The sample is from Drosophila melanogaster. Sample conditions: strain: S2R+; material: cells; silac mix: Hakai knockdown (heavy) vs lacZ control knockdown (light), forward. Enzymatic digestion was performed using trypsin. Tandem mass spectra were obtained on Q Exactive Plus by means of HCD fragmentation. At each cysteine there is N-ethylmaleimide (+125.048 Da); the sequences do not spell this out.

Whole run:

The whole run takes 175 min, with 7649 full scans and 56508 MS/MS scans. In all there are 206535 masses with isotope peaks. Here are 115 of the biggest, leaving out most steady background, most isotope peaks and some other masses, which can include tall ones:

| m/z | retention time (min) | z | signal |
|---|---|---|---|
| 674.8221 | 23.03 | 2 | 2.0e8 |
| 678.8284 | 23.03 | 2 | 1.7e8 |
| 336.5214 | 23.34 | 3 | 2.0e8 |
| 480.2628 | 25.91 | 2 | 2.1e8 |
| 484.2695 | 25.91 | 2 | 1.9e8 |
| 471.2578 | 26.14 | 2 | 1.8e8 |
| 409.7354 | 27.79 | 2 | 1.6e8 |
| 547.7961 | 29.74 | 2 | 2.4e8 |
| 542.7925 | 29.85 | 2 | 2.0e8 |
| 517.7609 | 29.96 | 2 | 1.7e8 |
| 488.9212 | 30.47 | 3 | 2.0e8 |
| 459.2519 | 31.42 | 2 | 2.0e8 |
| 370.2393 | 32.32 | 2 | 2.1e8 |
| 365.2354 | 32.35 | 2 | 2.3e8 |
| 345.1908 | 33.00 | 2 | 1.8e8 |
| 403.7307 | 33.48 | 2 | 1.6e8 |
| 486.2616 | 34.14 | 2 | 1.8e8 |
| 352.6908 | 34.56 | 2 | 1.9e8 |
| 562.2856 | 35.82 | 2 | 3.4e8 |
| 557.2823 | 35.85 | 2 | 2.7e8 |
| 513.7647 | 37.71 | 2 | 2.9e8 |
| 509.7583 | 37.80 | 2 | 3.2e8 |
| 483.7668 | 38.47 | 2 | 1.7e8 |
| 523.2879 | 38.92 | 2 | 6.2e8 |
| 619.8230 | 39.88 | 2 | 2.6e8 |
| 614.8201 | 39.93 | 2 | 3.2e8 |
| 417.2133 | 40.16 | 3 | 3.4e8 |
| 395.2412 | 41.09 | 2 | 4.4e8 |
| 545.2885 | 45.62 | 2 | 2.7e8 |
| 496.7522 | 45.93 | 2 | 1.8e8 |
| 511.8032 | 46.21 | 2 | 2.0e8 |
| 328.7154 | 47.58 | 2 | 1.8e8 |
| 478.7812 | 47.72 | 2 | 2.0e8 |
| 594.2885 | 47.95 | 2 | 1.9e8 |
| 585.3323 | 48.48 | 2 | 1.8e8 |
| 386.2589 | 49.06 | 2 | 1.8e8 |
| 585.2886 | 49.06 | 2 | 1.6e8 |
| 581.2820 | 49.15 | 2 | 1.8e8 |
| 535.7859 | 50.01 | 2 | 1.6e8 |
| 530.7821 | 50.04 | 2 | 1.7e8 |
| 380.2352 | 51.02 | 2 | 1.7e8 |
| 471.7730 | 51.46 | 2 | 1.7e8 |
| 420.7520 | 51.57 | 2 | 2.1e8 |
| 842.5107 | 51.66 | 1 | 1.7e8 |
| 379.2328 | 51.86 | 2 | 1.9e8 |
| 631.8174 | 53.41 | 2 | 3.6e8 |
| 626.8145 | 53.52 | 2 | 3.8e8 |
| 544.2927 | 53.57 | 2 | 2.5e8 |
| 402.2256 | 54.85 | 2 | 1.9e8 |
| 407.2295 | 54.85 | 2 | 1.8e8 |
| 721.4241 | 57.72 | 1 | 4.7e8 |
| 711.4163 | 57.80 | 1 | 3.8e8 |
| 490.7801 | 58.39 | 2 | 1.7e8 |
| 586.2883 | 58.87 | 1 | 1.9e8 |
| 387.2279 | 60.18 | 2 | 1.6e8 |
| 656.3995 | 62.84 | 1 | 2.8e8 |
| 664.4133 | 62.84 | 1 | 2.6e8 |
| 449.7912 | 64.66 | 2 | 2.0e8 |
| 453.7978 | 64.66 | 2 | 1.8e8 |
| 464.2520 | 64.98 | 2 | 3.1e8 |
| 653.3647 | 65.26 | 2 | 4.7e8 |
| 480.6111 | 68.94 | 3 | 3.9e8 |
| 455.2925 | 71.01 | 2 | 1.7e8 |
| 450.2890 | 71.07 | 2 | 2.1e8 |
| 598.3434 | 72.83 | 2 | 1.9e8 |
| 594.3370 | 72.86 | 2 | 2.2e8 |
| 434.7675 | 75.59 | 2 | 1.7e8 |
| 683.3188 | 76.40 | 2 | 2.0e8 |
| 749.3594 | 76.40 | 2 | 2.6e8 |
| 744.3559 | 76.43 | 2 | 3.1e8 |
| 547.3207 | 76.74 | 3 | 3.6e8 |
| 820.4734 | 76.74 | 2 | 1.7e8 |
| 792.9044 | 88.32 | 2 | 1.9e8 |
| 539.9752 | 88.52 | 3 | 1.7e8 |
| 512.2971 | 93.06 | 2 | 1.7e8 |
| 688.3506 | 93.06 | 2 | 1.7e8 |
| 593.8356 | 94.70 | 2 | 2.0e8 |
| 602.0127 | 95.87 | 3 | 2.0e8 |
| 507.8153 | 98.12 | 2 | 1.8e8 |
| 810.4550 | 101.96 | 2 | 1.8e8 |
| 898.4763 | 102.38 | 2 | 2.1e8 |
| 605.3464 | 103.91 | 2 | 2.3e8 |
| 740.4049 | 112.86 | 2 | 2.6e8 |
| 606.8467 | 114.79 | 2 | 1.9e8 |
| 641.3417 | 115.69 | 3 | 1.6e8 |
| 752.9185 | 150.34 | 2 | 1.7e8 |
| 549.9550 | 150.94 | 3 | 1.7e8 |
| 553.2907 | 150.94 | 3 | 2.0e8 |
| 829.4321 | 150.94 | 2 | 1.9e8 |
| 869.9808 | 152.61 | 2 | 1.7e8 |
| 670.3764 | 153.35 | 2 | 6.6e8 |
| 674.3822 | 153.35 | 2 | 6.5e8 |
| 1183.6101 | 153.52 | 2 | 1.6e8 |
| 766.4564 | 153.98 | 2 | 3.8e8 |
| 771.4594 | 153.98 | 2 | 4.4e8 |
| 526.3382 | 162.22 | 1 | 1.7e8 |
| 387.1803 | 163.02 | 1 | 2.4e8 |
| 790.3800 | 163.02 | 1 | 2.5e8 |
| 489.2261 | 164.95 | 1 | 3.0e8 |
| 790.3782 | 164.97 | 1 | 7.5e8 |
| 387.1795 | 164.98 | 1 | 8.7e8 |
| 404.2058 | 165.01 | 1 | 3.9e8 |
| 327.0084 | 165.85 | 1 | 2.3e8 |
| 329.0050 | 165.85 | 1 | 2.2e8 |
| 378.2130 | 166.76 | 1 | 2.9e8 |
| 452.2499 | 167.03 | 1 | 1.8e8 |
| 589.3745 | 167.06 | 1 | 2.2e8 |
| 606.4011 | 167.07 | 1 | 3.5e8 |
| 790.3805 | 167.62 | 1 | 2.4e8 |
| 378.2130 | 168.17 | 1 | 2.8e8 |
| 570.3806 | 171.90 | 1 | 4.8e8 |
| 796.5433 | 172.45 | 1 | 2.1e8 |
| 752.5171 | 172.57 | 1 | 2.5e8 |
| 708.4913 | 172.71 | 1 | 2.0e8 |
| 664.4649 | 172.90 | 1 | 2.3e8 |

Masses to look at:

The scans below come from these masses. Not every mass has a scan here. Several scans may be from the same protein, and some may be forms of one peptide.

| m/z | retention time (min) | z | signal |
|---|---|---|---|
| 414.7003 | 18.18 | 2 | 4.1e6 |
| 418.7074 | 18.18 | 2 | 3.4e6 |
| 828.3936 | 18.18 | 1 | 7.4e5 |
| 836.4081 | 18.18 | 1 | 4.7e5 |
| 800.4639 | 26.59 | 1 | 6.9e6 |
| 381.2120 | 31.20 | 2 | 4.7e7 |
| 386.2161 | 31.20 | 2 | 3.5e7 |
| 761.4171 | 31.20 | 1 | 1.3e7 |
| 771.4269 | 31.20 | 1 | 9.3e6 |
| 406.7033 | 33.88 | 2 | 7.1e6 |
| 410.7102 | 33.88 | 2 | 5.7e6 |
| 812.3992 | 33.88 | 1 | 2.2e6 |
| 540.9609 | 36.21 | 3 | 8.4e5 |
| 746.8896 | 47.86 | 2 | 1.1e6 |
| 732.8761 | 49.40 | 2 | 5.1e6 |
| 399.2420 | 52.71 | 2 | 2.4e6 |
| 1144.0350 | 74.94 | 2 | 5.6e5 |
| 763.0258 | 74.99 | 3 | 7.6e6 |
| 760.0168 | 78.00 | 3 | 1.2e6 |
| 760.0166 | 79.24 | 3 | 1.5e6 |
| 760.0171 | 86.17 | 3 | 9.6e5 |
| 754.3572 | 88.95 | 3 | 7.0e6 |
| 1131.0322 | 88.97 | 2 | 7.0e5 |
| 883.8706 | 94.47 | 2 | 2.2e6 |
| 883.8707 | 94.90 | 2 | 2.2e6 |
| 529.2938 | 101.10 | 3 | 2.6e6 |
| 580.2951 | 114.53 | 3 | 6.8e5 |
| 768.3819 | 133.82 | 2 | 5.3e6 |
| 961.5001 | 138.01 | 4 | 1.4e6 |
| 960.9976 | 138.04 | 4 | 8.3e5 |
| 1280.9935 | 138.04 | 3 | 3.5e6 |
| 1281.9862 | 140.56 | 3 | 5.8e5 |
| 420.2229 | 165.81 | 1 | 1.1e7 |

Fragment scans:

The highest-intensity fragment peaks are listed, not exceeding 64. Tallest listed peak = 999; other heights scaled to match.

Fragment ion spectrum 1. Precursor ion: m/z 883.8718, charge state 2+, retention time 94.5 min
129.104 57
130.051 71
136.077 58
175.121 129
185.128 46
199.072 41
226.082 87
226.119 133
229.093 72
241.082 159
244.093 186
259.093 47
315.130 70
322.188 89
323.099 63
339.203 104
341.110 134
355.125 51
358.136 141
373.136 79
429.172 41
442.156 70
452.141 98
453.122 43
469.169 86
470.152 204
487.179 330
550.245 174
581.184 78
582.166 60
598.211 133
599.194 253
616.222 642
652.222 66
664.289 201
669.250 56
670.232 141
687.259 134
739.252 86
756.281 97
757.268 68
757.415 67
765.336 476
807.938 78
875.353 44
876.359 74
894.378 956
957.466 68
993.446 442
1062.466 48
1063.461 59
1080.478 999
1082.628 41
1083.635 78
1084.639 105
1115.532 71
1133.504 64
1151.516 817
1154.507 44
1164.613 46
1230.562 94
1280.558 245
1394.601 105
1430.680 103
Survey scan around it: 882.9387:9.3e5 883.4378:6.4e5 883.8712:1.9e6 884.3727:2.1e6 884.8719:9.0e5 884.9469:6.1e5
Proposed peptides:
1) [+42.0106]-SENNEASVETNCFR - near certain, 99%
Source protein: LD02979p (RanBP3, Q9VCI7)
Fragment annotation:
175.121: y1
322.188: y2
550.245: y3
664.289: y4
765.336: y5
894.378: y6
993.446: y7
1080.478: y8
1151.516: y9
1280.558: y10
1394.601: y11
130.051: b1
259.093: b2
373.136: b3
487.179: b4
616.222: b5
687.259: b6
1062.466: y8-H2O
1063.461: y8-NH3
1133.504: y9-H2O
241.082: b2-H2O
355.125: b3-H2O
469.169: b4-H2O
470.152: b4-NH3
598.211: b5-H2O
599.194: b5-NH3
669.250: b6-H2O
670.232: b6-NH3
756.281: b7-H2O
757.268: b7-NH3
875.353: precursor-NH3++
226.082: internal-EN-H2O
229.093: internal-NN
244.093: internal-EN
315.130: internal-NEA
358.136: internal-ENN
429.172: internal-NNEA

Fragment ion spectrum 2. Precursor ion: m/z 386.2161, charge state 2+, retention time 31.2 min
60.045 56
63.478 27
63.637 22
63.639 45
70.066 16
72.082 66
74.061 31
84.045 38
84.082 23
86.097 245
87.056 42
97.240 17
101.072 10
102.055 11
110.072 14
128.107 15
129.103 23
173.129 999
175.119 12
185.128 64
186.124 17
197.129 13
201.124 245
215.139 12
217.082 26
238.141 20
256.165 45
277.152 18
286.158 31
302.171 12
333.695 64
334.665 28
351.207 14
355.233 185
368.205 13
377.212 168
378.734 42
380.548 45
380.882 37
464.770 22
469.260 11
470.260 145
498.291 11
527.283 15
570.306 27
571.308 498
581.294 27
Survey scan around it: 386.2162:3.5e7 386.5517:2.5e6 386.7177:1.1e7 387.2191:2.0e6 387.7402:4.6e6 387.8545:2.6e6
Proposed peptides:
1) SLTDVAR[+10.0083] - near certain, 98%
Source protein: LD02979p (RanBP3, Q9VCI7)
Fragment annotation:
185.128: y1
256.165: y2
355.233: y3
470.260: y4
571.308: y5
286.158: y5++
201.124: b2
302.171: b3
277.152: y5-H2O++
333.695: y6-H2O++
60.045: a1
173.129: a2
377.212: precursor-H2O++
197.129: internal-LT-H2O
215.139: internal-LT
217.082: internal-TD
72.082: immonium V
74.061: immonium T
86.097: immonium L/I

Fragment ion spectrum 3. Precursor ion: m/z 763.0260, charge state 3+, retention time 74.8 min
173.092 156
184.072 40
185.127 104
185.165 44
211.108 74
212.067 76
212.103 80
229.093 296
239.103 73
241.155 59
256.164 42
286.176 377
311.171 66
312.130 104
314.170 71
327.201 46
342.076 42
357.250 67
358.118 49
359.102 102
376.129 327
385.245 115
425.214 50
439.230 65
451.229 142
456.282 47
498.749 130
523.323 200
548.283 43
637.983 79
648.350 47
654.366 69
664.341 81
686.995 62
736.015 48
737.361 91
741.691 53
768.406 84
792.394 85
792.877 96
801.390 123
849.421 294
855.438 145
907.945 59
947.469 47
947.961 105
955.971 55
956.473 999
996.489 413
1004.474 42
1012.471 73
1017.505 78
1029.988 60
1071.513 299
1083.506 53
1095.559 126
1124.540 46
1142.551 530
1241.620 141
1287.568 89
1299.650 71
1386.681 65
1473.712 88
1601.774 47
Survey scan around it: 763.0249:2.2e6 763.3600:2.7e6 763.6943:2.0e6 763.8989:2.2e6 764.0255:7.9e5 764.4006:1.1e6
Proposed peptides:
1) NNM[+15.9949]PNVQSSGFVFGQNVHER[+10.0083] - near certain, 99%
Source protein: LD02979p (RanBP3, Q9VCI7)
Fragment annotation:
185.127: y1
314.170: y2
451.229: y3
664.341: y5
792.394: y6
849.421: y7
425.214: y7++
996.489: y8
498.749: y8++
1095.559: y9
548.283: y9++
1299.650: y11
1386.681: y12
1473.712: y13
737.361: y13++
1601.774: y14
801.390: y14++
907.945: y16++
956.473: y17++
637.983: y17+++
1029.988: y18++
686.995: y18+++
229.093: b2
376.129: b3
792.877: y14-NH3++
947.469: y17-H2O++
947.961: y17-NH3++
212.067: b2-NH3
312.130: b3-CH4SO
358.118: b3-H2O
359.102: b3-NH3
741.691: precursor-CH4SO+++
212.103: internal-PN
311.171: internal-PNV
439.230: internal-PNVQ

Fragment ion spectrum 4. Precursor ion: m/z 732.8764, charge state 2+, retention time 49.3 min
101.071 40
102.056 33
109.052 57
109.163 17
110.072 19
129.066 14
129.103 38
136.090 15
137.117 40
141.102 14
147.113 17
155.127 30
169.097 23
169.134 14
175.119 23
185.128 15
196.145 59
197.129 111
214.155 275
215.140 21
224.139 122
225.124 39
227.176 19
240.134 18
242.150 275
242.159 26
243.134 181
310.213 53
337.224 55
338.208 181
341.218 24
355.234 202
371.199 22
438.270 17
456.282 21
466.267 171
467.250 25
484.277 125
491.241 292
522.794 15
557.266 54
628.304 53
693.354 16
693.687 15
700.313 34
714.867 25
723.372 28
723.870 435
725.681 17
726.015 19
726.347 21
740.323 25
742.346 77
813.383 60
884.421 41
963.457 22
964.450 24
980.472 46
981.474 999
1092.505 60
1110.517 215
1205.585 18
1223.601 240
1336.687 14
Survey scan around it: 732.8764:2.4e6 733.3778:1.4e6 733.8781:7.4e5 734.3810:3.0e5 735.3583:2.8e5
Proposed peptides:
1) QLLEPAANAGEESK[+8.0142] - near certain, 99%
Source protein: LD45607p (CG31879, Q7KTG0)
Fragment annotation:
155.127: y1
242.159: y2
371.199: y3
557.266: y5
628.304: y6
742.346: y7
813.383: y8
884.421: y9
981.474: y10
491.241: y10++
1110.517: y11
1336.687: y13
242.150: b2
355.234: b3
484.277: b4
1223.601: b12
137.117: y1-H2O
963.457: y10-H2O
964.450: y10-NH3
1092.505: y11-H2O
224.139: b2-H2O
225.124: b2-NH3
337.224: b3-H2O
338.208: b3-NH3
466.267: b4-H2O
467.250: b4-NH3
1205.585: b12-H2O
101.071: a1
214.155: a2
456.282: a4
723.870: precursor-H2O++
129.066: internal-AG
141.102: internal-PA-CO
169.097: internal-PA
215.140: internal-LE-CO
227.176: internal-LL
240.134: internal-PAA
243.134: internal-LE
102.056: immonium E

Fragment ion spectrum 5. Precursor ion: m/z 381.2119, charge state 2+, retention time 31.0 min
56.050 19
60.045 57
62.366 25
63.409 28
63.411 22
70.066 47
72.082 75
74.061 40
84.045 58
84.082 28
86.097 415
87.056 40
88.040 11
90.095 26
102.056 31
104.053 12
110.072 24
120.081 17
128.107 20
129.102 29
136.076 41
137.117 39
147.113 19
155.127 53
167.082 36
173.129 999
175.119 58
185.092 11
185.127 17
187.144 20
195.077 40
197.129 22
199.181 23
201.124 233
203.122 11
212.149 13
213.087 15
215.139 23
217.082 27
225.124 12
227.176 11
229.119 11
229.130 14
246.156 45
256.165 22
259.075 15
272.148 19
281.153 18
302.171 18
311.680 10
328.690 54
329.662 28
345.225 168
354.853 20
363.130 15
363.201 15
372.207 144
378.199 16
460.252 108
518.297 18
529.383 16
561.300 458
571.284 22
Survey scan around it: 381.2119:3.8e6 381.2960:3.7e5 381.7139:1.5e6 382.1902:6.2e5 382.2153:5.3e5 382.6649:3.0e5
Against scan 2, this peptide measures about 10.01 Da lighter. The peaks in common include scan 2's b2 and b3. Shifted by that mass: that scan's y1 to 175.119, y2 to 246.156, y3 to 345.225, y4 to 460.252, y5 to 561.300.
Proposed peptides:
1) SLTDVAR - very likely, 90%
Source protein: LD02979p (RanBP3, Q9VCI7)
Fragment annotation:
175.119: y1
246.156: y2
345.225: y3
460.252: y4
561.300: y5
281.153: y5++
201.124: b2
302.171: b3
229.130: y2-NH3
272.148: y5-H2O++
328.690: y6-H2O++
60.045: a1
173.129: a2
372.207: precursor-H2O++
187.144: internal-LT-CO
197.129: internal-LT-H2O
215.139: internal-LT
217.082: internal-TD
72.082: immonium V
74.061: immonium T
86.097: immonium L/I
88.040: immonium D

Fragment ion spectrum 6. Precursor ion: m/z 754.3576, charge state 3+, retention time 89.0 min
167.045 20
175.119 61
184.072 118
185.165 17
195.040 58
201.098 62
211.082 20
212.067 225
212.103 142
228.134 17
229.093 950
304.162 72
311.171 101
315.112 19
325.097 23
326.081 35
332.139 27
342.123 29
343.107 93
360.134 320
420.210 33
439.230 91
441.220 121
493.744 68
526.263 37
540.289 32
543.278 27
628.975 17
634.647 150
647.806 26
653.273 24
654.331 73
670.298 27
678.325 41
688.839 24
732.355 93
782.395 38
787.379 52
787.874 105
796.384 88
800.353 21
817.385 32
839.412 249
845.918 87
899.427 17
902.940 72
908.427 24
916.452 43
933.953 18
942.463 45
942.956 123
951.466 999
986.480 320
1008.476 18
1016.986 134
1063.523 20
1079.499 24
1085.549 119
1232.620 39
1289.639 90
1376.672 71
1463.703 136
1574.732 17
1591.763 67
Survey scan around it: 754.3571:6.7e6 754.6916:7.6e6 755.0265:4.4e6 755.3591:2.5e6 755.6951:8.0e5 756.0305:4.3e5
Relative to scan 3, the neutral mass is about 26.01 Da lighter. The peaks in common include that scan's b2. Moved by the same mass, divided by the ion's charge: scan 3's y18++ to 1016.986, y18+++ to 678.325.
Proposed peptides:
1) NNMPNVQSSGFVFGQNVHER - near certain, 99%
Source protein: LD02979p (RanBP3, Q9VCI7)
Fragment annotation:
175.119: y1
304.162: y2
441.220: y3
540.289: y4
654.331: y5
782.395: y6
839.412: y7
420.210: y7++
986.480: y8
493.744: y8++
1085.549: y9
543.278: y9++
1232.620: y10
1289.639: y11
1376.672: y12
688.839: y12++
1463.703: y13
732.355: y13++
1591.763: y14
796.384: y14++
845.918: y15++
902.940: y16++
951.466: y17++
634.647: y17+++
1016.986: y18++
678.325: y18+++
229.093: b2
360.134: b3
670.298: b6
1574.732: y14-NH3
787.379: y14-H2O++
787.874: y14-NH3++
942.463: y17-H2O++
942.956: y17-NH3++
1008.476: y18-NH3++
211.082: b2-H2O
212.067: b2-NH3
342.123: b3-H2O
343.107: b3-NH3
653.273: b6-NH3
201.098: a2
332.139: a3
212.103: internal-PN
228.134: internal-VQ
311.171: internal-PNV
439.230: internal-PNVQ
526.263: internal-PNVQS

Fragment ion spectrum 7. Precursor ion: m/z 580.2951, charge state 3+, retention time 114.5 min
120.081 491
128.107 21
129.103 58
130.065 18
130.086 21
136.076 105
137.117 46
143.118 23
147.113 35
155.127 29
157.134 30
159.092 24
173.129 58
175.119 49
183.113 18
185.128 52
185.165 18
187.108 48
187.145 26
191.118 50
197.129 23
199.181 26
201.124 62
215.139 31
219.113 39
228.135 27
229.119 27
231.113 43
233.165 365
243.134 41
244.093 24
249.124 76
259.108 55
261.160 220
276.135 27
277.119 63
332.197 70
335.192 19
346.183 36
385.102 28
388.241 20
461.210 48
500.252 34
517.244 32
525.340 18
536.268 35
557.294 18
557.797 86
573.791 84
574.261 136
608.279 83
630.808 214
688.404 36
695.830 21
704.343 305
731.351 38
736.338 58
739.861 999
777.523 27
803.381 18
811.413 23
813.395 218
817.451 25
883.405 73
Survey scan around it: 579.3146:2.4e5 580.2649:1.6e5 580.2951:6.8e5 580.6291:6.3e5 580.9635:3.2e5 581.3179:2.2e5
Proposed peptides:
1) LFAFLNSNWEERGR - near certain, 99%
Source protein: LD02979p (RanBP3, Q9VCI7)
Fragment annotation:
175.119: y1
388.241: y3
517.244: y8++
574.261: y9++
630.808: y10++
704.343: y11++
739.861: y12++
813.395: y13++
261.160: b2
332.197: b3
695.830: y11-NH3++
731.351: y12-NH3++
233.165: a2
191.118: internal-FA-CO
219.113: internal-FA
228.135: internal-LN
120.081: immonium F
159.092: immonium W

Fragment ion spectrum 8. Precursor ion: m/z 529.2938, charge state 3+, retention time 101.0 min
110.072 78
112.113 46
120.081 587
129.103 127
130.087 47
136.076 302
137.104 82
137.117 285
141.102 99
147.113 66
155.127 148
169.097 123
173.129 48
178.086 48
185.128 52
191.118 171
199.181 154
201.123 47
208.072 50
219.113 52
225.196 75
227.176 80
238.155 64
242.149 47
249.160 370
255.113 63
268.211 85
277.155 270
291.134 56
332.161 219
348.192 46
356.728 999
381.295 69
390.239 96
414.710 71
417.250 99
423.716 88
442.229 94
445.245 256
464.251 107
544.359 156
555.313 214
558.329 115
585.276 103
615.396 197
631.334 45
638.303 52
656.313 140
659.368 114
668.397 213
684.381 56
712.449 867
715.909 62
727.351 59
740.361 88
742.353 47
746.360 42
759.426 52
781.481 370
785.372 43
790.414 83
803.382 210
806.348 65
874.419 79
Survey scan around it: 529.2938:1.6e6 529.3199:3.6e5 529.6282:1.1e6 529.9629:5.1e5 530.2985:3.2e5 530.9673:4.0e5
Proposed peptides:
1) AFK[+8.0142]EFDGAPAYLLK[+8.0142] - near certain, 99%
Source protein: LD45607p (CG31879, Q7KTG0)
Fragment annotation:
155.127: y1
268.211: y2
381.295: y3
544.359: y4
615.396: y5
712.449: y6
356.728: y6++
684.381: y12++
219.113: b2
631.334: b5
746.360: b6
803.382: b7
874.419: b8
137.117: y1-H2O
785.372: b7-H2O
191.118: a2
141.102: internal-AP-CO
169.097: internal-AP
199.181: internal-LL-CO
227.176: internal-LL
249.160: internal-YL-CO
277.155: internal-YL
332.161: internal-PAY
348.192: internal-AYL
390.239: internal-YLL
445.245: internal-PAYL
558.329: internal-PAYLL
120.081: immonium F
136.076: immonium Y

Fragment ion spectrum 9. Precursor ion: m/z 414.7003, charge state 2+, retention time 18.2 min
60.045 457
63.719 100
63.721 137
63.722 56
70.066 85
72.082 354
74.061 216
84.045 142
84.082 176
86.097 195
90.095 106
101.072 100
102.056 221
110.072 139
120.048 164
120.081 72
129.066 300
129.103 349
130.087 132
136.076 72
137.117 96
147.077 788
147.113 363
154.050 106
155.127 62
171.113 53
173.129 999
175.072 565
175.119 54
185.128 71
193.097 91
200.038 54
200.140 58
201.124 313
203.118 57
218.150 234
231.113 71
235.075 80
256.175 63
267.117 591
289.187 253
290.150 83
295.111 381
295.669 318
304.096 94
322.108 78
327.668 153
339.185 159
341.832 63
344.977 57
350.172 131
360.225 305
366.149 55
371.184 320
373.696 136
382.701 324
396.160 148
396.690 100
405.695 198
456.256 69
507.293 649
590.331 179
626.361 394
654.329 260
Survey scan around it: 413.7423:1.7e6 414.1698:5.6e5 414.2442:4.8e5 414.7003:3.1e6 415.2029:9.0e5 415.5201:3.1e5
Proposed peptides:
1) SSM[+15.9949]FAAAK - near certain, 99%
Source protein: LD02979p (RanBP3, Q9VCI7)
Fragment annotation:
147.113: y1
218.150: y2
289.187: y3
360.225: y4
507.293: y5
654.329: y6
327.668: y6++
371.184: y7++
175.072: b2
322.108: b3
129.103: y1-H2O
130.087: y1-NH3
200.140: y2-H2O
201.124: y2-NH3
590.331: y6-CH4SO
295.669: y6-CH4SO++
339.185: y7-CH4SO++
304.096: b3-H2O
60.045: a1
147.077: a2
382.701: precursor-CH4SO++
405.695: precursor-H2O++
290.150: internal-FAA
366.149: internal-M[+15.9949]FA
84.082: immonium K-NH3
120.081: immonium F

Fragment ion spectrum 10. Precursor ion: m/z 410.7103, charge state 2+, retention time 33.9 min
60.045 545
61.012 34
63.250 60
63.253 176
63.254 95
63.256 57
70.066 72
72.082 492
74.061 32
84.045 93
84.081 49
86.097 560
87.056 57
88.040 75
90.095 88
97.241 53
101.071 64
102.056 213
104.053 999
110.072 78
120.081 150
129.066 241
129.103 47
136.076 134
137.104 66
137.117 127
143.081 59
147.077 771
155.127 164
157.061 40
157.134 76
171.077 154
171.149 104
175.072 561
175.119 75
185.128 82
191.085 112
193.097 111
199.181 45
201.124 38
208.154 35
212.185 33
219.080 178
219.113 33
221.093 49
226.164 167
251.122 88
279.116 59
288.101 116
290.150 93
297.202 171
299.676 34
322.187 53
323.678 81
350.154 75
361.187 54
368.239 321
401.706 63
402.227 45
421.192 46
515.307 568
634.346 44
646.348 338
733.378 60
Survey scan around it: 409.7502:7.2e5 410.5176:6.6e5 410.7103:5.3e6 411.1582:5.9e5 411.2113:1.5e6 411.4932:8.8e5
Relative to scan 9, the neutral mass is about 7.98 Da lighter. Shared peaks include scan 9's b2. Shifted by that mass, divided by the ion's charge: scan 9's y6 to 646.348, y6++ to 323.678.
Proposed peptides:
1) SSMFAAAK[+8.0142] - near certain, 99%
Source protein: LD02979p (RanBP3, Q9VCI7)
Fragment annotation:
155.127: y1
226.164: y2
297.202: y3
368.239: y4
515.307: y5
646.348: y6
323.678: y6++
733.378: y7
175.072: b2
137.117: y1-H2O
208.154: y2-H2O
157.061: b2-H2O
288.101: b3-H2O
60.045: a1
147.077: a2
401.706: precursor-H2O++
143.081: internal-AA
191.085: internal-SM-CO
219.080: internal-SM
219.113: internal-FA
251.122: internal-MF-CO
279.116: internal-MF
290.150: internal-FAA
350.154: internal-MFA
361.187: internal-FAAA
421.192: internal-MFAA
104.053: immonium M
120.081: immonium F

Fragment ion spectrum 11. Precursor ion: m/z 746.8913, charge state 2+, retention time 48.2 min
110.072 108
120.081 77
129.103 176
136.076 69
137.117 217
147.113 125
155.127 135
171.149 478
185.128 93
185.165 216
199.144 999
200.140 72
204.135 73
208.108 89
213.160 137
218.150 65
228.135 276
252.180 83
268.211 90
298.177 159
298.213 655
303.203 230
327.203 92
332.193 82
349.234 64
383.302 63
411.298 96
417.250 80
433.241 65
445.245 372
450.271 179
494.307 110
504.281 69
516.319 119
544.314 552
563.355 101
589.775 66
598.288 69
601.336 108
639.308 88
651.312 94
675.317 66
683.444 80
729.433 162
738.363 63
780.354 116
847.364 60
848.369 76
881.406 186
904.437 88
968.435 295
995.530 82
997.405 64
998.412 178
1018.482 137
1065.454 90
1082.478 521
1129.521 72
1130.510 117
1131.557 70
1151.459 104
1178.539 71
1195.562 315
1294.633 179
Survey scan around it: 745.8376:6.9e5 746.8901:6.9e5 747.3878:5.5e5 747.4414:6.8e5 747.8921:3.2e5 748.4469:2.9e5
Proposed peptides:
1) VVVLNSTEM[+15.9949]ATNAK - near certain, 99%
Source protein: LD45607p (CG31879, Q7KTG0)
Fragment annotation:
147.113: y1
218.150: y2
332.193: y3
433.241: y4
504.281: y5
651.312: y6
780.354: y7
881.406: y8
968.435: y9
1082.478: y10
1195.562: y11
598.288: y11++
1294.633: y12
199.144: b2
298.213: b3
411.298: b4
129.103: y1-H2O
200.140: y2-H2O
904.437: y9-CH4SO
1018.482: y10-CH4SO
1065.454: y10-NH3
1178.539: y11-NH3
589.775: y11-NH3++
639.308: y12-NH3++
171.149: a2
383.302: a4
185.165: internal-VL-CO
213.160: internal-VL
228.135: internal-LN
327.203: internal-VLN

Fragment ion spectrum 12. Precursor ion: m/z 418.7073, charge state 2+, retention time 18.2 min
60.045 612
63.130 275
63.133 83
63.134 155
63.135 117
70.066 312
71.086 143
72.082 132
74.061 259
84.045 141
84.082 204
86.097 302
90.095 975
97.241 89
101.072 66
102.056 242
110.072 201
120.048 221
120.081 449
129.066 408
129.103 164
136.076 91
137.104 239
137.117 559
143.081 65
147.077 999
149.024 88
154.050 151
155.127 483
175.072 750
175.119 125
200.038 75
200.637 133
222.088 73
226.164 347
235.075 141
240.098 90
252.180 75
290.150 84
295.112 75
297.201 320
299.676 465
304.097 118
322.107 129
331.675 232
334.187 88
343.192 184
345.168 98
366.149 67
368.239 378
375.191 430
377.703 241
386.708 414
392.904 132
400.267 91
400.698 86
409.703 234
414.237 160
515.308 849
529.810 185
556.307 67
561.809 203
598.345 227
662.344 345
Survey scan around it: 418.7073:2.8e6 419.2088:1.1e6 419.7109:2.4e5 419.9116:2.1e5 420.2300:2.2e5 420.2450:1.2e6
Compared with scan 9, the neutral mass is about 8.01 Da heavier. Shared peaks include scan 9's b2 and b3. Shifted by that mass: scan 9's y1 to 155.127, y2 to 226.164, y3 to 297.201, y4 to 368.239, y5 to 515.308.
Proposed peptides:
1) SSM[+15.9949]FAAAK[+8.0142] - near certain, 99%
Source protein: LD02979p (RanBP3, Q9VCI7)
Fragment annotation:
155.127: y1
226.164: y2
297.201: y3
368.239: y4
515.308: y5
662.344: y6
331.675: y6++
375.191: y7++
175.072: b2
322.107: b3
137.117: y1-H2O
598.345: y6-CH4SO
299.676: y6-CH4SO++
343.192: y7-CH4SO++
304.097: b3-H2O
60.045: a1
147.077: a2
386.708: precursor-CH4SO++
409.703: precursor-H2O++
143.081: internal-AA
235.075: internal-SM[+15.9949]
290.150: internal-FAA
295.112: internal-M[+15.9949]F
366.149: internal-M[+15.9949]FA
120.081: immonium F

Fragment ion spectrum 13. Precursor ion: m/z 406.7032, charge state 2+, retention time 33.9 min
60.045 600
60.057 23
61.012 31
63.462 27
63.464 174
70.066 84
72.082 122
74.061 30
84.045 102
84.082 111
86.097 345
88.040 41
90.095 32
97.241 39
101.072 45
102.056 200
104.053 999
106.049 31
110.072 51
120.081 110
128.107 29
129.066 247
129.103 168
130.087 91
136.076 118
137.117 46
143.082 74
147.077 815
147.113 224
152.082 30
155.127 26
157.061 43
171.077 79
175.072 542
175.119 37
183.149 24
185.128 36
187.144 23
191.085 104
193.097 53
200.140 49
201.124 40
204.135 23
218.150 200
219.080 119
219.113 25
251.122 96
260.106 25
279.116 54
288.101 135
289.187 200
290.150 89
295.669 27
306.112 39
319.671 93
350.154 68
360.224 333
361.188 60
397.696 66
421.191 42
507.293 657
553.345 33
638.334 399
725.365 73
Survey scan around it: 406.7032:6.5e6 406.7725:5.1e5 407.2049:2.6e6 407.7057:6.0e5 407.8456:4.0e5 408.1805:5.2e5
Relative to scan 10, this peptide measures about 8.01 Da lighter. Shared peaks include that scan's b2. Shifted by that mass: scan 10's y1 to 147.113, y2 to 218.150, y3 to 289.187, y4 to 360.224, y5 to 507.293.
Proposed peptides:
1) SSMFAAAK - near certain, 99%
Source protein: LD02979p (RanBP3, Q9VCI7)
Fragment annotation:
147.113: y1
218.150: y2
289.187: y3
360.224: y4
507.293: y5
638.334: y6
319.671: y6++
725.365: y7
175.072: b2
306.112: b3
129.103: y1-H2O
130.087: y1-NH3
200.140: y2-H2O
201.124: y2-NH3
157.061: b2-H2O
288.101: b3-H2O
60.045: a1
147.077: a2
397.696: precursor-H2O++
143.082: internal-AA
191.085: internal-SM-CO
219.080: internal-SM
219.113: internal-FA
251.122: internal-MF-CO
279.116: internal-MF
290.150: internal-FAA
350.154: internal-MFA
361.188: internal-FAAA
421.191: internal-MFAA
84.082: immonium K-NH3
104.053: immonium M
120.081: immonium F

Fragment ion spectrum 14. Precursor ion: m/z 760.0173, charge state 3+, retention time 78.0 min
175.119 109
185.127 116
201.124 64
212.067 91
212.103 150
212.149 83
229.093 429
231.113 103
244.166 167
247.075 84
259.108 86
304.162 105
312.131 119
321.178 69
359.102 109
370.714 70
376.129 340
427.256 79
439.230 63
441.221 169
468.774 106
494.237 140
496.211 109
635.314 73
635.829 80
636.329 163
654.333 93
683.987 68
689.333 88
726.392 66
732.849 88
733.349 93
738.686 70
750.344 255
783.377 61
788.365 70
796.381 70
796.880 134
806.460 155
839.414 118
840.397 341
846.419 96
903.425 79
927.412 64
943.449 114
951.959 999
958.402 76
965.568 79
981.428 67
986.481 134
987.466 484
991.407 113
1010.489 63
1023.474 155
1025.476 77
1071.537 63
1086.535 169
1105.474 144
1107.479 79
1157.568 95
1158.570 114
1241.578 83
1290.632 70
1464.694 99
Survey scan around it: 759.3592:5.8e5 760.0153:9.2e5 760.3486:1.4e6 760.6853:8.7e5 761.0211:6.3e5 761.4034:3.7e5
Compared with scan 3, this peptide measures about 9.03 Da lighter. Shared peaks include scan 3's b2 and b3. Shifted by that mass, divided by the ion's charge: that scan's y6 to 783.377, y7 to 840.397, y8 to 987.466, y8++ to 494.237, y9 to 1086.535.
Proposed peptides:
1) NNM[+15.9949]PNVQSSGFVFGQ[+0.9840]NVHER - very likely, 95%
Source protein: LD02979p (RanBP3, Q9VCI7)
Fragment annotation:
175.119: y1
304.162: y2
441.221: y3
654.333: y5
783.377: y6
840.397: y7
987.466: y8
494.237: y8++
1086.535: y9
1290.632: y11
689.333: y12++
1464.694: y13
732.849: y13++
796.880: y14++
846.419: y15++
903.425: y16++
951.959: y17++
1025.476: y18++
683.987: y18+++
229.093: b2
376.129: b3
636.329: y5-H2O
788.365: y14-NH3++
943.449: y17-NH3++
212.067: b2-NH3
312.131: b3-CH4SO
359.102: b3-NH3
738.686: precursor-CH4SO+++
212.103: internal-PN
439.230: internal-PNVQ
733.349: y13++ 13C

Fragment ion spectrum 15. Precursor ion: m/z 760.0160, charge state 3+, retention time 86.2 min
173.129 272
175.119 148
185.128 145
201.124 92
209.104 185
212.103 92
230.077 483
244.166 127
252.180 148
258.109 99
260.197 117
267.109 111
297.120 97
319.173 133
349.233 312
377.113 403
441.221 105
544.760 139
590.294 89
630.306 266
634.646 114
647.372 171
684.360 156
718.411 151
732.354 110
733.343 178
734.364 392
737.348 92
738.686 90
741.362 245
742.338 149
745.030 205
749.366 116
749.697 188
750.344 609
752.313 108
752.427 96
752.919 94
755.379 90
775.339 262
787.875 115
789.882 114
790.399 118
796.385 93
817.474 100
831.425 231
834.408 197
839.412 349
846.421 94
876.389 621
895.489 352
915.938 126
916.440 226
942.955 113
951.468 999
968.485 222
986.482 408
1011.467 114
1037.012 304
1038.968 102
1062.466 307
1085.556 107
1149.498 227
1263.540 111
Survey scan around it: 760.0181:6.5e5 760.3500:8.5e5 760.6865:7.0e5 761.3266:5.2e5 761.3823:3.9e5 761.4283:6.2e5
Against scan 6, the neutral mass is about 16.98 Da heavier. The peaks in common include scan 6's y3, y7, y8, y9, y13++, y14++, y17++ and y17+++. Moved by the same mass: scan 6's b3 to 377.113.
Proposed peptides:
1) NN[+0.9840]M[+15.9949]PNVQSSGFVFGQNVHER - toss-up, 50%
2) N[+0.9840]NM[+15.9949]PNVQSSGFVFGQNVHER - toss-up, 40%
Source protein: LD02979p (RanBP3, Q9VCI7)
Fragment annotation under the best match:
175.119: y1
441.221: y3
839.412: y7
986.482: y8
1085.556: y9
732.354: y13++
796.385: y14++
951.468: y17++
634.646: y17+++
230.077: b2
377.113: b3
787.875: y14-NH3++
942.955: y17-NH3++
738.686: precursor-CH4SO+++

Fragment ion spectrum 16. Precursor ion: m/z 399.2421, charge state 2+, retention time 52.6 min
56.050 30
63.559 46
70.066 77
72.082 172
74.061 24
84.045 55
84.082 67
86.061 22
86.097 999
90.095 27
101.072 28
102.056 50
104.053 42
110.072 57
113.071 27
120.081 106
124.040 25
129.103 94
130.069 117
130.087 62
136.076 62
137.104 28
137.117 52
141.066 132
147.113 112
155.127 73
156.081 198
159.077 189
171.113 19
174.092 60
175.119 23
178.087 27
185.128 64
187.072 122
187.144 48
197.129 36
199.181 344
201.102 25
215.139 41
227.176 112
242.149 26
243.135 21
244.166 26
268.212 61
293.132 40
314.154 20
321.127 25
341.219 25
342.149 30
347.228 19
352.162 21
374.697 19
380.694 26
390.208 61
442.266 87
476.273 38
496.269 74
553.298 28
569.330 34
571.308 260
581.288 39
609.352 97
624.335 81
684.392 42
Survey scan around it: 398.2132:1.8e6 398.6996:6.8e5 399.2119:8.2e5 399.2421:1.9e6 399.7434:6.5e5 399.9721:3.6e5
Proposed peptides:
1) LLESLGR[+10.0083] - near certain, 99%
Source protein: LD45607p (CG31879, Q7KTG0)
Fragment annotation:
185.128: y1
242.149: y2
442.266: y4
571.308: y5
684.392: y6
227.176: b2
553.298: y5-H2O
199.181: a2
84.045: immonium E-H2O
86.097: immonium L/I
102.056: immonium E

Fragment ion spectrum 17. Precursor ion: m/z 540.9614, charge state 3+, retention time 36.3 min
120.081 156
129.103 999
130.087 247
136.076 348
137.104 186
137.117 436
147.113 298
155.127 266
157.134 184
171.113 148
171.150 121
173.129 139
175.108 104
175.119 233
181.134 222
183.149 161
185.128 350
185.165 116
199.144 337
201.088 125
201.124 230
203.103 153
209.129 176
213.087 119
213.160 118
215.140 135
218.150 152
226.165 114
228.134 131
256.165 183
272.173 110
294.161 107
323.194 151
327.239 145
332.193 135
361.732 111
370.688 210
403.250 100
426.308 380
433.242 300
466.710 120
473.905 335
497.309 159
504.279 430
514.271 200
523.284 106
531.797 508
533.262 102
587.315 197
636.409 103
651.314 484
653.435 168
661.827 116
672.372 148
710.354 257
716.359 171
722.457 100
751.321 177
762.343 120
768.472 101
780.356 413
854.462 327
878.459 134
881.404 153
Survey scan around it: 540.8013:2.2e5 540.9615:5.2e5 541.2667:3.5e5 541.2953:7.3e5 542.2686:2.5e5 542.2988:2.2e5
Relative to scan 11, this peptide measures about 128.09 Da heavier. Recurring here: that scan's y1, y2, y3, y4, y5, y6, y7 and y8. Shifted by that mass: scan 11's b2 to 327.239 (b3 here), b3 to 426.308 (b4 here).
Proposed peptides:
1) KVVVLNSTEM[+15.9949]ATNAK - near certain, 99%
Source protein: LD45607p (CG31879, Q7KTG0)
Fragment annotation:
147.113: y1
218.150: y2
332.193: y3
433.242: y4
504.279: y5
651.314: y6
780.356: y7
881.404: y8
327.239: b3
426.308: b4
653.435: b6
129.103: y1-H2O
130.087: y1-NH3
201.124: y2-NH3
587.315: y6-CH4SO
716.359: y7-CH4SO
762.343: y7-H2O
636.409: b6-NH3
722.457: b7-H2O
361.732: b7-H2O++

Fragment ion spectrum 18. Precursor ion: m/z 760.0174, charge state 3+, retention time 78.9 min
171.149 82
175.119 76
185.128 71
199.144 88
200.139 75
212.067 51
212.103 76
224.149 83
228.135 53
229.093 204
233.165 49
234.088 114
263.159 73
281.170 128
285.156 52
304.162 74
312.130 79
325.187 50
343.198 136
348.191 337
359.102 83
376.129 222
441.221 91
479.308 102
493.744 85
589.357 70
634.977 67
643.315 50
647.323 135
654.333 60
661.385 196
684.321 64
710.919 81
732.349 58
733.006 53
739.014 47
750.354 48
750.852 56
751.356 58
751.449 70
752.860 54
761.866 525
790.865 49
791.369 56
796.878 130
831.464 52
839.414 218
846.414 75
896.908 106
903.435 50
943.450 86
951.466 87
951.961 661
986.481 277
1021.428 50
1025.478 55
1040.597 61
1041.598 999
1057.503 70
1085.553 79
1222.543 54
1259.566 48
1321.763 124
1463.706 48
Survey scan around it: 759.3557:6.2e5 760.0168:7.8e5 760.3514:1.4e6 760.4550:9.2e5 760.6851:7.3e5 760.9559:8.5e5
Same precursor as scan 14. A modification may sit on another residue here, which would move the fragments between the two sites. Shared peaks include scan 14's y2, y3, y5, y14++, y15++, y16++, y17++ and y18++.
Proposed peptides:
1) NNM[+15.9949]PNVQ[+0.9840]SSGFVFGQNVHER - near certain, 98%
Source protein: LD02979p (RanBP3, Q9VCI7)
Fragment annotation:
175.119: y1
304.162: y2
441.221: y3
654.333: y5
839.414: y7
986.481: y8
493.744: y8++
1085.553: y9
1463.706: y13
732.349: y13++
796.878: y14++
846.414: y15++
903.435: y16++
951.961: y17++
634.977: y17+++
1025.478: y18++
229.093: b2
376.129: b3
943.450: y17-NH3++
212.067: b2-NH3
312.130: b3-CH4SO
359.102: b3-NH3

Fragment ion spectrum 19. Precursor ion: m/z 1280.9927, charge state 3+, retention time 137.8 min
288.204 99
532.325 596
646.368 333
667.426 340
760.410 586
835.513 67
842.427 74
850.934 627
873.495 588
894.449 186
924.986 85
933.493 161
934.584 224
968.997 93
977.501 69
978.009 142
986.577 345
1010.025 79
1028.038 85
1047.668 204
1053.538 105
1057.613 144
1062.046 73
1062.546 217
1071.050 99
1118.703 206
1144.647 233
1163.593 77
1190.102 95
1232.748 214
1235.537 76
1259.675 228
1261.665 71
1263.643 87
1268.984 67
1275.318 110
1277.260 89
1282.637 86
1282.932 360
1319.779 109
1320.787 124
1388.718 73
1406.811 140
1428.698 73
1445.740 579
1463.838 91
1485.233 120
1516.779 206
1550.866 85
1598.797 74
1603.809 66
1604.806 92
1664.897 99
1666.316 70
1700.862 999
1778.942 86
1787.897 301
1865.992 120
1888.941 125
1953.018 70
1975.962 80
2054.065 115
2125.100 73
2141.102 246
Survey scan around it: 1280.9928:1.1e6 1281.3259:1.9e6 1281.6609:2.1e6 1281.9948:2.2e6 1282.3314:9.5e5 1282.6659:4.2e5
Proposed peptides:
1) LGGAVLRPAVLANSSGSNNSSTSPSAGEDSALLNNPFLR - near certain, 99%
Source protein: LD02979p (RanBP3, Q9VCI7)
Fragment annotation:
288.204: y2
532.325: y4
646.368: y5
760.410: y6
873.495: y7
986.577: y8
1057.613: y9
1144.647: y10
1259.675: y11
1388.718: y12
1445.740: y13
1516.779: y14
1603.809: y15
1700.862: y16
850.934: y16++
1787.897: y17
894.449: y17++
1888.941: y18
1975.962: y19
667.426: b7
835.513: b9
934.584: b10
1047.668: b11
1118.703: b12
1232.748: b13
1319.779: b14
1406.811: b15
1463.838: b16
1550.866: b17
1664.897: b18
1778.942: b19
1865.992: b20
933.493: b20++
1953.018: b21
2054.065: b22
2141.102: b23
1071.050: b23++
842.427: y16-NH3++
924.986: b20-NH3++
1062.046: b23-H2O++
1062.546: b23-NH3++
1190.102: b26-NH3++
1282.637: b28-H2O++
1275.318: precursor-NH3+++
1320.787: b14 13C
1604.806: y15 13C

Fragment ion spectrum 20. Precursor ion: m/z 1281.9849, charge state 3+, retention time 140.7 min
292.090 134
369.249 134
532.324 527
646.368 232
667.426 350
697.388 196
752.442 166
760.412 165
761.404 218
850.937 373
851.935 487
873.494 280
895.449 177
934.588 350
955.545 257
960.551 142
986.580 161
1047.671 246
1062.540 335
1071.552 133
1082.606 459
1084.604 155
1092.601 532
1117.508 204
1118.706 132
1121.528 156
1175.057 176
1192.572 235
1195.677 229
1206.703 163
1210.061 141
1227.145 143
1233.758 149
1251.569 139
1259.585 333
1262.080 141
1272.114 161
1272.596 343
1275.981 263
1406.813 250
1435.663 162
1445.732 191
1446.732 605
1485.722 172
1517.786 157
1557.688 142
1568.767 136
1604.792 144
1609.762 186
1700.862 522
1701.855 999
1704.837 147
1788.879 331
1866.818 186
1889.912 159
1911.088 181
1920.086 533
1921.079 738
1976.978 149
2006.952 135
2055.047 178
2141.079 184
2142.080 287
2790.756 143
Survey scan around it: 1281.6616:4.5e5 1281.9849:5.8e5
Proposed peptides:
1) LGGAVLRPAVLANSSGSN[+0.9840]NSSTSPSAGEDSALLNNPFLR selected as M+2 - toss-up, 45%
2) LGGAVLRPAVLANSSGSNN[+0.9840]SSTSPSAGEDSALLNNPFLR selected as M+2 - toss-up, 40%
Source protein: LD02979p (RanBP3, Q9VCI7)
Fragment annotation under the best match:
532.324: y4
646.368: y5
760.412: y6
873.494: y7
986.580: y8
1445.732: y13
1700.862: y16
850.937: y16++
1262.080: y25++
667.426: b7
934.588: b10
1047.671: b11
1118.706: b12
1406.813: b15
2055.047: b22
2142.080: b23
1071.552: b23++
1210.061: y24-NH3++
1062.540: b23-H2O++
1446.732: y13 13C
1701.855: y16 13C

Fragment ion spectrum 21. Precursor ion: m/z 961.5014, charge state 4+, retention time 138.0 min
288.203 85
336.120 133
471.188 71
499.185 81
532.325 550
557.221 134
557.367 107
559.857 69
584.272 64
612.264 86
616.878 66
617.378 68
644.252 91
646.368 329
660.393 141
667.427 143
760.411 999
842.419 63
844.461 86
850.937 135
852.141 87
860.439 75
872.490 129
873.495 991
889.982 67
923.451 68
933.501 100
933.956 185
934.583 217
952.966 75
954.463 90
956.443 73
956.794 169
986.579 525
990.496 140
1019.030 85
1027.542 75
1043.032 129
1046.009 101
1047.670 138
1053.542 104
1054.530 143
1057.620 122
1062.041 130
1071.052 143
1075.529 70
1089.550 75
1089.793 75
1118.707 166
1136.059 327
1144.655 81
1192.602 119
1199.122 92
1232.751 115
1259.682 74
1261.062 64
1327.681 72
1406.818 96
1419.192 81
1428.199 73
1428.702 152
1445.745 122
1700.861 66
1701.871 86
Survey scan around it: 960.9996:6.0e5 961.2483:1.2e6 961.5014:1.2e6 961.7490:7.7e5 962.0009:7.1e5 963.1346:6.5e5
Proposed peptides:
1) LGGAVLRPAVLANSSGSNNSSTSPSAGEDSALLNNPFLR selected as M+2 - near certain, 99%
Source protein: LD02979p (RanBP3, Q9VCI7)
Fragment annotation:
288.203: y2
532.325: y4
646.368: y5
760.411: y6
873.495: y7
986.579: y8
1057.620: y9
1144.655: y10
1259.682: y11
1445.745: y13
1700.861: y16
850.937: y16++
667.427: b7
934.583: b10
1047.670: b11
1118.707: b12
559.857: b12++
1232.751: b13
616.878: b13++
660.393: b14++
1406.818: b15
889.982: b19++
933.501: b20++
1027.542: b22++
1071.052: b23++
1428.199: b31++
1428.702: y13-NH3
842.419: y16-NH3++
1019.030: b22-NH3++
1062.041: b23-H2O++
1419.192: b31-H2O++
557.221: internal-PSAGED
617.378: b13++ 13C
1701.871: y16 13C

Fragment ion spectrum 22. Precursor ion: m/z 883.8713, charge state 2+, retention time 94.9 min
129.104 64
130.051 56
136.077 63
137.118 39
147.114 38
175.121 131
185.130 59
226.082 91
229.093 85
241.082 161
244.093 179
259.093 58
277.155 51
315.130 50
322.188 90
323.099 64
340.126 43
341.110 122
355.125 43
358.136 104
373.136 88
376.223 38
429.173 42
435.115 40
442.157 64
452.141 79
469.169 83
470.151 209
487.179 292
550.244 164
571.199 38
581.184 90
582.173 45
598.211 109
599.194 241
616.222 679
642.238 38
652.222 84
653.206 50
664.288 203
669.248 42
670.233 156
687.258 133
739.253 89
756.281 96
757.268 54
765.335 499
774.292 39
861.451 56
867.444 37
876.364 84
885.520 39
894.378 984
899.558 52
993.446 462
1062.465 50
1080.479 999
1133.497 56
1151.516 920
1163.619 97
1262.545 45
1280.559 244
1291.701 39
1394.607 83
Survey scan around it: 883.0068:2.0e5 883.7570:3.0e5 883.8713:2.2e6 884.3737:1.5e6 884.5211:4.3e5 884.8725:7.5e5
The same precursor as scan 1 and at about the same time. The peaks in common include scan 1's y4, y5, y6, y7, y8, y9, y10 and y11.
Proposed peptides:
1) [+42.0106]-SENNEASVETNCFR - near certain, 99%
Source protein: LD02979p (RanBP3, Q9VCI7)
Fragment annotation:
175.121: y1
322.188: y2
550.244: y3
664.288: y4
765.335: y5
894.378: y6
993.446: y7
1080.479: y8
1151.516: y9
1280.559: y10
1394.607: y11
130.051: b1
259.093: b2
373.136: b3
487.179: b4
616.222: b5
687.258: b6
774.292: b7
876.364: y6-H2O
1062.465: y8-H2O
1133.497: y9-H2O
1262.545: y10-H2O
241.082: b2-H2O
355.125: b3-H2O
469.169: b4-H2O
470.151: b4-NH3
598.211: b5-H2O
599.194: b5-NH3
669.248: b6-H2O
670.233: b6-NH3
756.281: b7-H2O
757.268: b7-NH3
226.082: internal-EN-H2O
229.093: internal-NN
244.093: internal-EN
315.130: internal-NEA
340.126: internal-ENN-H2O
358.136: internal-ENN
429.173: internal-NNEA

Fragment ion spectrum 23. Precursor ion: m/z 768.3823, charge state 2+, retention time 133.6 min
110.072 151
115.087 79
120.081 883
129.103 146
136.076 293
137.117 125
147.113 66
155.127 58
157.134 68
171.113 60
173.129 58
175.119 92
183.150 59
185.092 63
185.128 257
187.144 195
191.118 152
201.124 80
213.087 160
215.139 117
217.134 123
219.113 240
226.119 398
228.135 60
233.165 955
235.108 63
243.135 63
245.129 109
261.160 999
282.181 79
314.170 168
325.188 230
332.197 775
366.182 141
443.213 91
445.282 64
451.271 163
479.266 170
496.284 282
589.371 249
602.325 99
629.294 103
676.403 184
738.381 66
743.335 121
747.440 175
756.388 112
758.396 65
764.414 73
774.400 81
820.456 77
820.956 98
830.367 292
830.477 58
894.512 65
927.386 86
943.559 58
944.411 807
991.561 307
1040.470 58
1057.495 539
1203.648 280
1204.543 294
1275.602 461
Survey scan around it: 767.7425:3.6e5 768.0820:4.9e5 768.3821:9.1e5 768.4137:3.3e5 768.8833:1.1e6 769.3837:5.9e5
Against scan 7, this peptide measures about 203.11 Da lighter. Recurring here: scan 7's b2 and b3. Shifted by that mass: that scan's y3 to 185.128 (y1 here).
Proposed peptides:
1) LFAFLNSNWEER[+10.0083] - near certain, 99%
Source protein: LD02979p (RanBP3, Q9VCI7)
Fragment annotation:
185.128: y1
314.170: y2
443.213: y3
629.294: y4
743.335: y5
830.367: y6
944.411: y7
1057.495: y8
1275.602: y10
261.160: b2
332.197: b3
479.266: b4
927.386: y7-NH3
1040.470: y8-NH3
233.165: a2
451.271: a4
191.118: internal-FA-CO
219.113: internal-FA
228.135: internal-LN
366.182: internal-FAF
120.081: immonium F

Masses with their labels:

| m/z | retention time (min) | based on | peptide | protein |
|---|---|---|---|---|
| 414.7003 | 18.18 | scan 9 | SSM[+15.9949]FAAAK | RanBP3 |
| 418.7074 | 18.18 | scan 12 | SSM[+15.9949]FAAAK[+8.0142] | RanBP3 |
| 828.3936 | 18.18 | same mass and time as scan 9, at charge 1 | SSM[+15.9949]FAAAK | RanBP3 |
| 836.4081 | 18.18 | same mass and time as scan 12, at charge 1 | SSM[+15.9949]FAAAK[+8.0142] | RanBP3 |
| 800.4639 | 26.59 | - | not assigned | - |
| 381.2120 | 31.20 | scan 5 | SLTDVAR | RanBP3 |
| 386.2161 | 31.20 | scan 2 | SLTDVAR[+10.0083] | RanBP3 |
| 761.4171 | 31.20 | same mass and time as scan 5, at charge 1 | SLTDVAR | RanBP3 |
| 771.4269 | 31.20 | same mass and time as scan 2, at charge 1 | SLTDVAR[+10.0083] | RanBP3 |
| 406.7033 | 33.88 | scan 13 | SSMFAAAK | RanBP3 |
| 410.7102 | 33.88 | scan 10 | SSMFAAAK[+8.0142] | RanBP3 |
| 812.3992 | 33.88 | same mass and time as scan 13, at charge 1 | SSMFAAAK | RanBP3 |
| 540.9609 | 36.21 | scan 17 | KVVVLNSTEM[+15.9949]ATNAK | LD45607p (Q7KTG0) |
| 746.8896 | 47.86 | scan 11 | VVVLNSTEM[+15.9949]ATNAK | LD45607p (Q7KTG0) |
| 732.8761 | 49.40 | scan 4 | QLLEPAANAGEESK[+8.0142] | LD45607p (Q7KTG0) |
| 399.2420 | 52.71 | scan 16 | LLESLGR[+10.0083] | LD45607p (Q7KTG0) |
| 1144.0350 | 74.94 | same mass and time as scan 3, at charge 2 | NNM[+15.9949]PNVQSSGFVFGQNVHER[+10.0083] | RanBP3 |
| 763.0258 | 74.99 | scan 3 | NNM[+15.9949]PNVQSSGFVFGQNVHER[+10.0083] | RanBP3 |
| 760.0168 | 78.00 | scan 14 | NNM[+15.9949]PNVQSSGFVFGQ[+0.9840]NVHER | RanBP3 |
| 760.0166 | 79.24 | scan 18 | NNM[+15.9949]PNVQ[+0.9840]SSGFVFGQNVHER | RanBP3 |
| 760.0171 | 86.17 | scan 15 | NN[+0.9840]M[+15.9949]PNVQSSGFVFGQNVHER (site uncertain) | RanBP3 |
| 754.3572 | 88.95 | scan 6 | NNMPNVQSSGFVFGQNVHER | RanBP3 |
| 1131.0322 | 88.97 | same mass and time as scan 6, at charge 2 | NNMPNVQSSGFVFGQNVHER | RanBP3 |
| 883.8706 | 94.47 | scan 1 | [+42.0106]-SENNEASVETNCFR | RanBP3 |
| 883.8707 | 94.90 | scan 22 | [+42.0106]-SENNEASVETNCFR | RanBP3 |
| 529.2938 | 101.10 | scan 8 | AFK[+8.0142]EFDGAPAYLLK[+8.0142] | LD45607p (Q7KTG0) |
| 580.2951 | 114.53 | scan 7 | LFAFLNSNWEERGR | RanBP3 |
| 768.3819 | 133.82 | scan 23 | LFAFLNSNWEER[+10.0083] | RanBP3 |
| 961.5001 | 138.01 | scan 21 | LGGAVLRPAVLANSSGSNNSSTSPSAGEDSALLNNPFLR selected as M+2 | RanBP3 |
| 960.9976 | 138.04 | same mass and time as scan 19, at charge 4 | LGGAVLRPAVLANSSGSNNSSTSPSAGEDSALLNNPFLR | RanBP3 |
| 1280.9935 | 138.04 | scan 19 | LGGAVLRPAVLANSSGSNNSSTSPSAGEDSALLNNPFLR | RanBP3 |
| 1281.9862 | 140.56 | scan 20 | LGGAVLRPAVLANSSGSN[+0.9840]NSSTSPSAGEDSALLNNPFLR selected as M+2 (uncertain) | RanBP3 |
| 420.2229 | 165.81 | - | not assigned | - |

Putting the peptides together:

- Scans 1, 2, 3, 5, 6, 7, 9, 10, 12, 13, 14, 15, 18, 19, 20, 21, 22 and 23: 7 peptides of LD02979p (RanBP3, Q9VCI7). These scans cover residues 2-15, 25-63, 111-138, 218-224 and 258-271 of its 449 residues.
- Scans 4, 8, 11, 16 and 17: 5 peptides of LD45607p (CG31879, Q7KTG0). These scans cover residues 438-451, 525-546 and 550-563 of its 570 residues.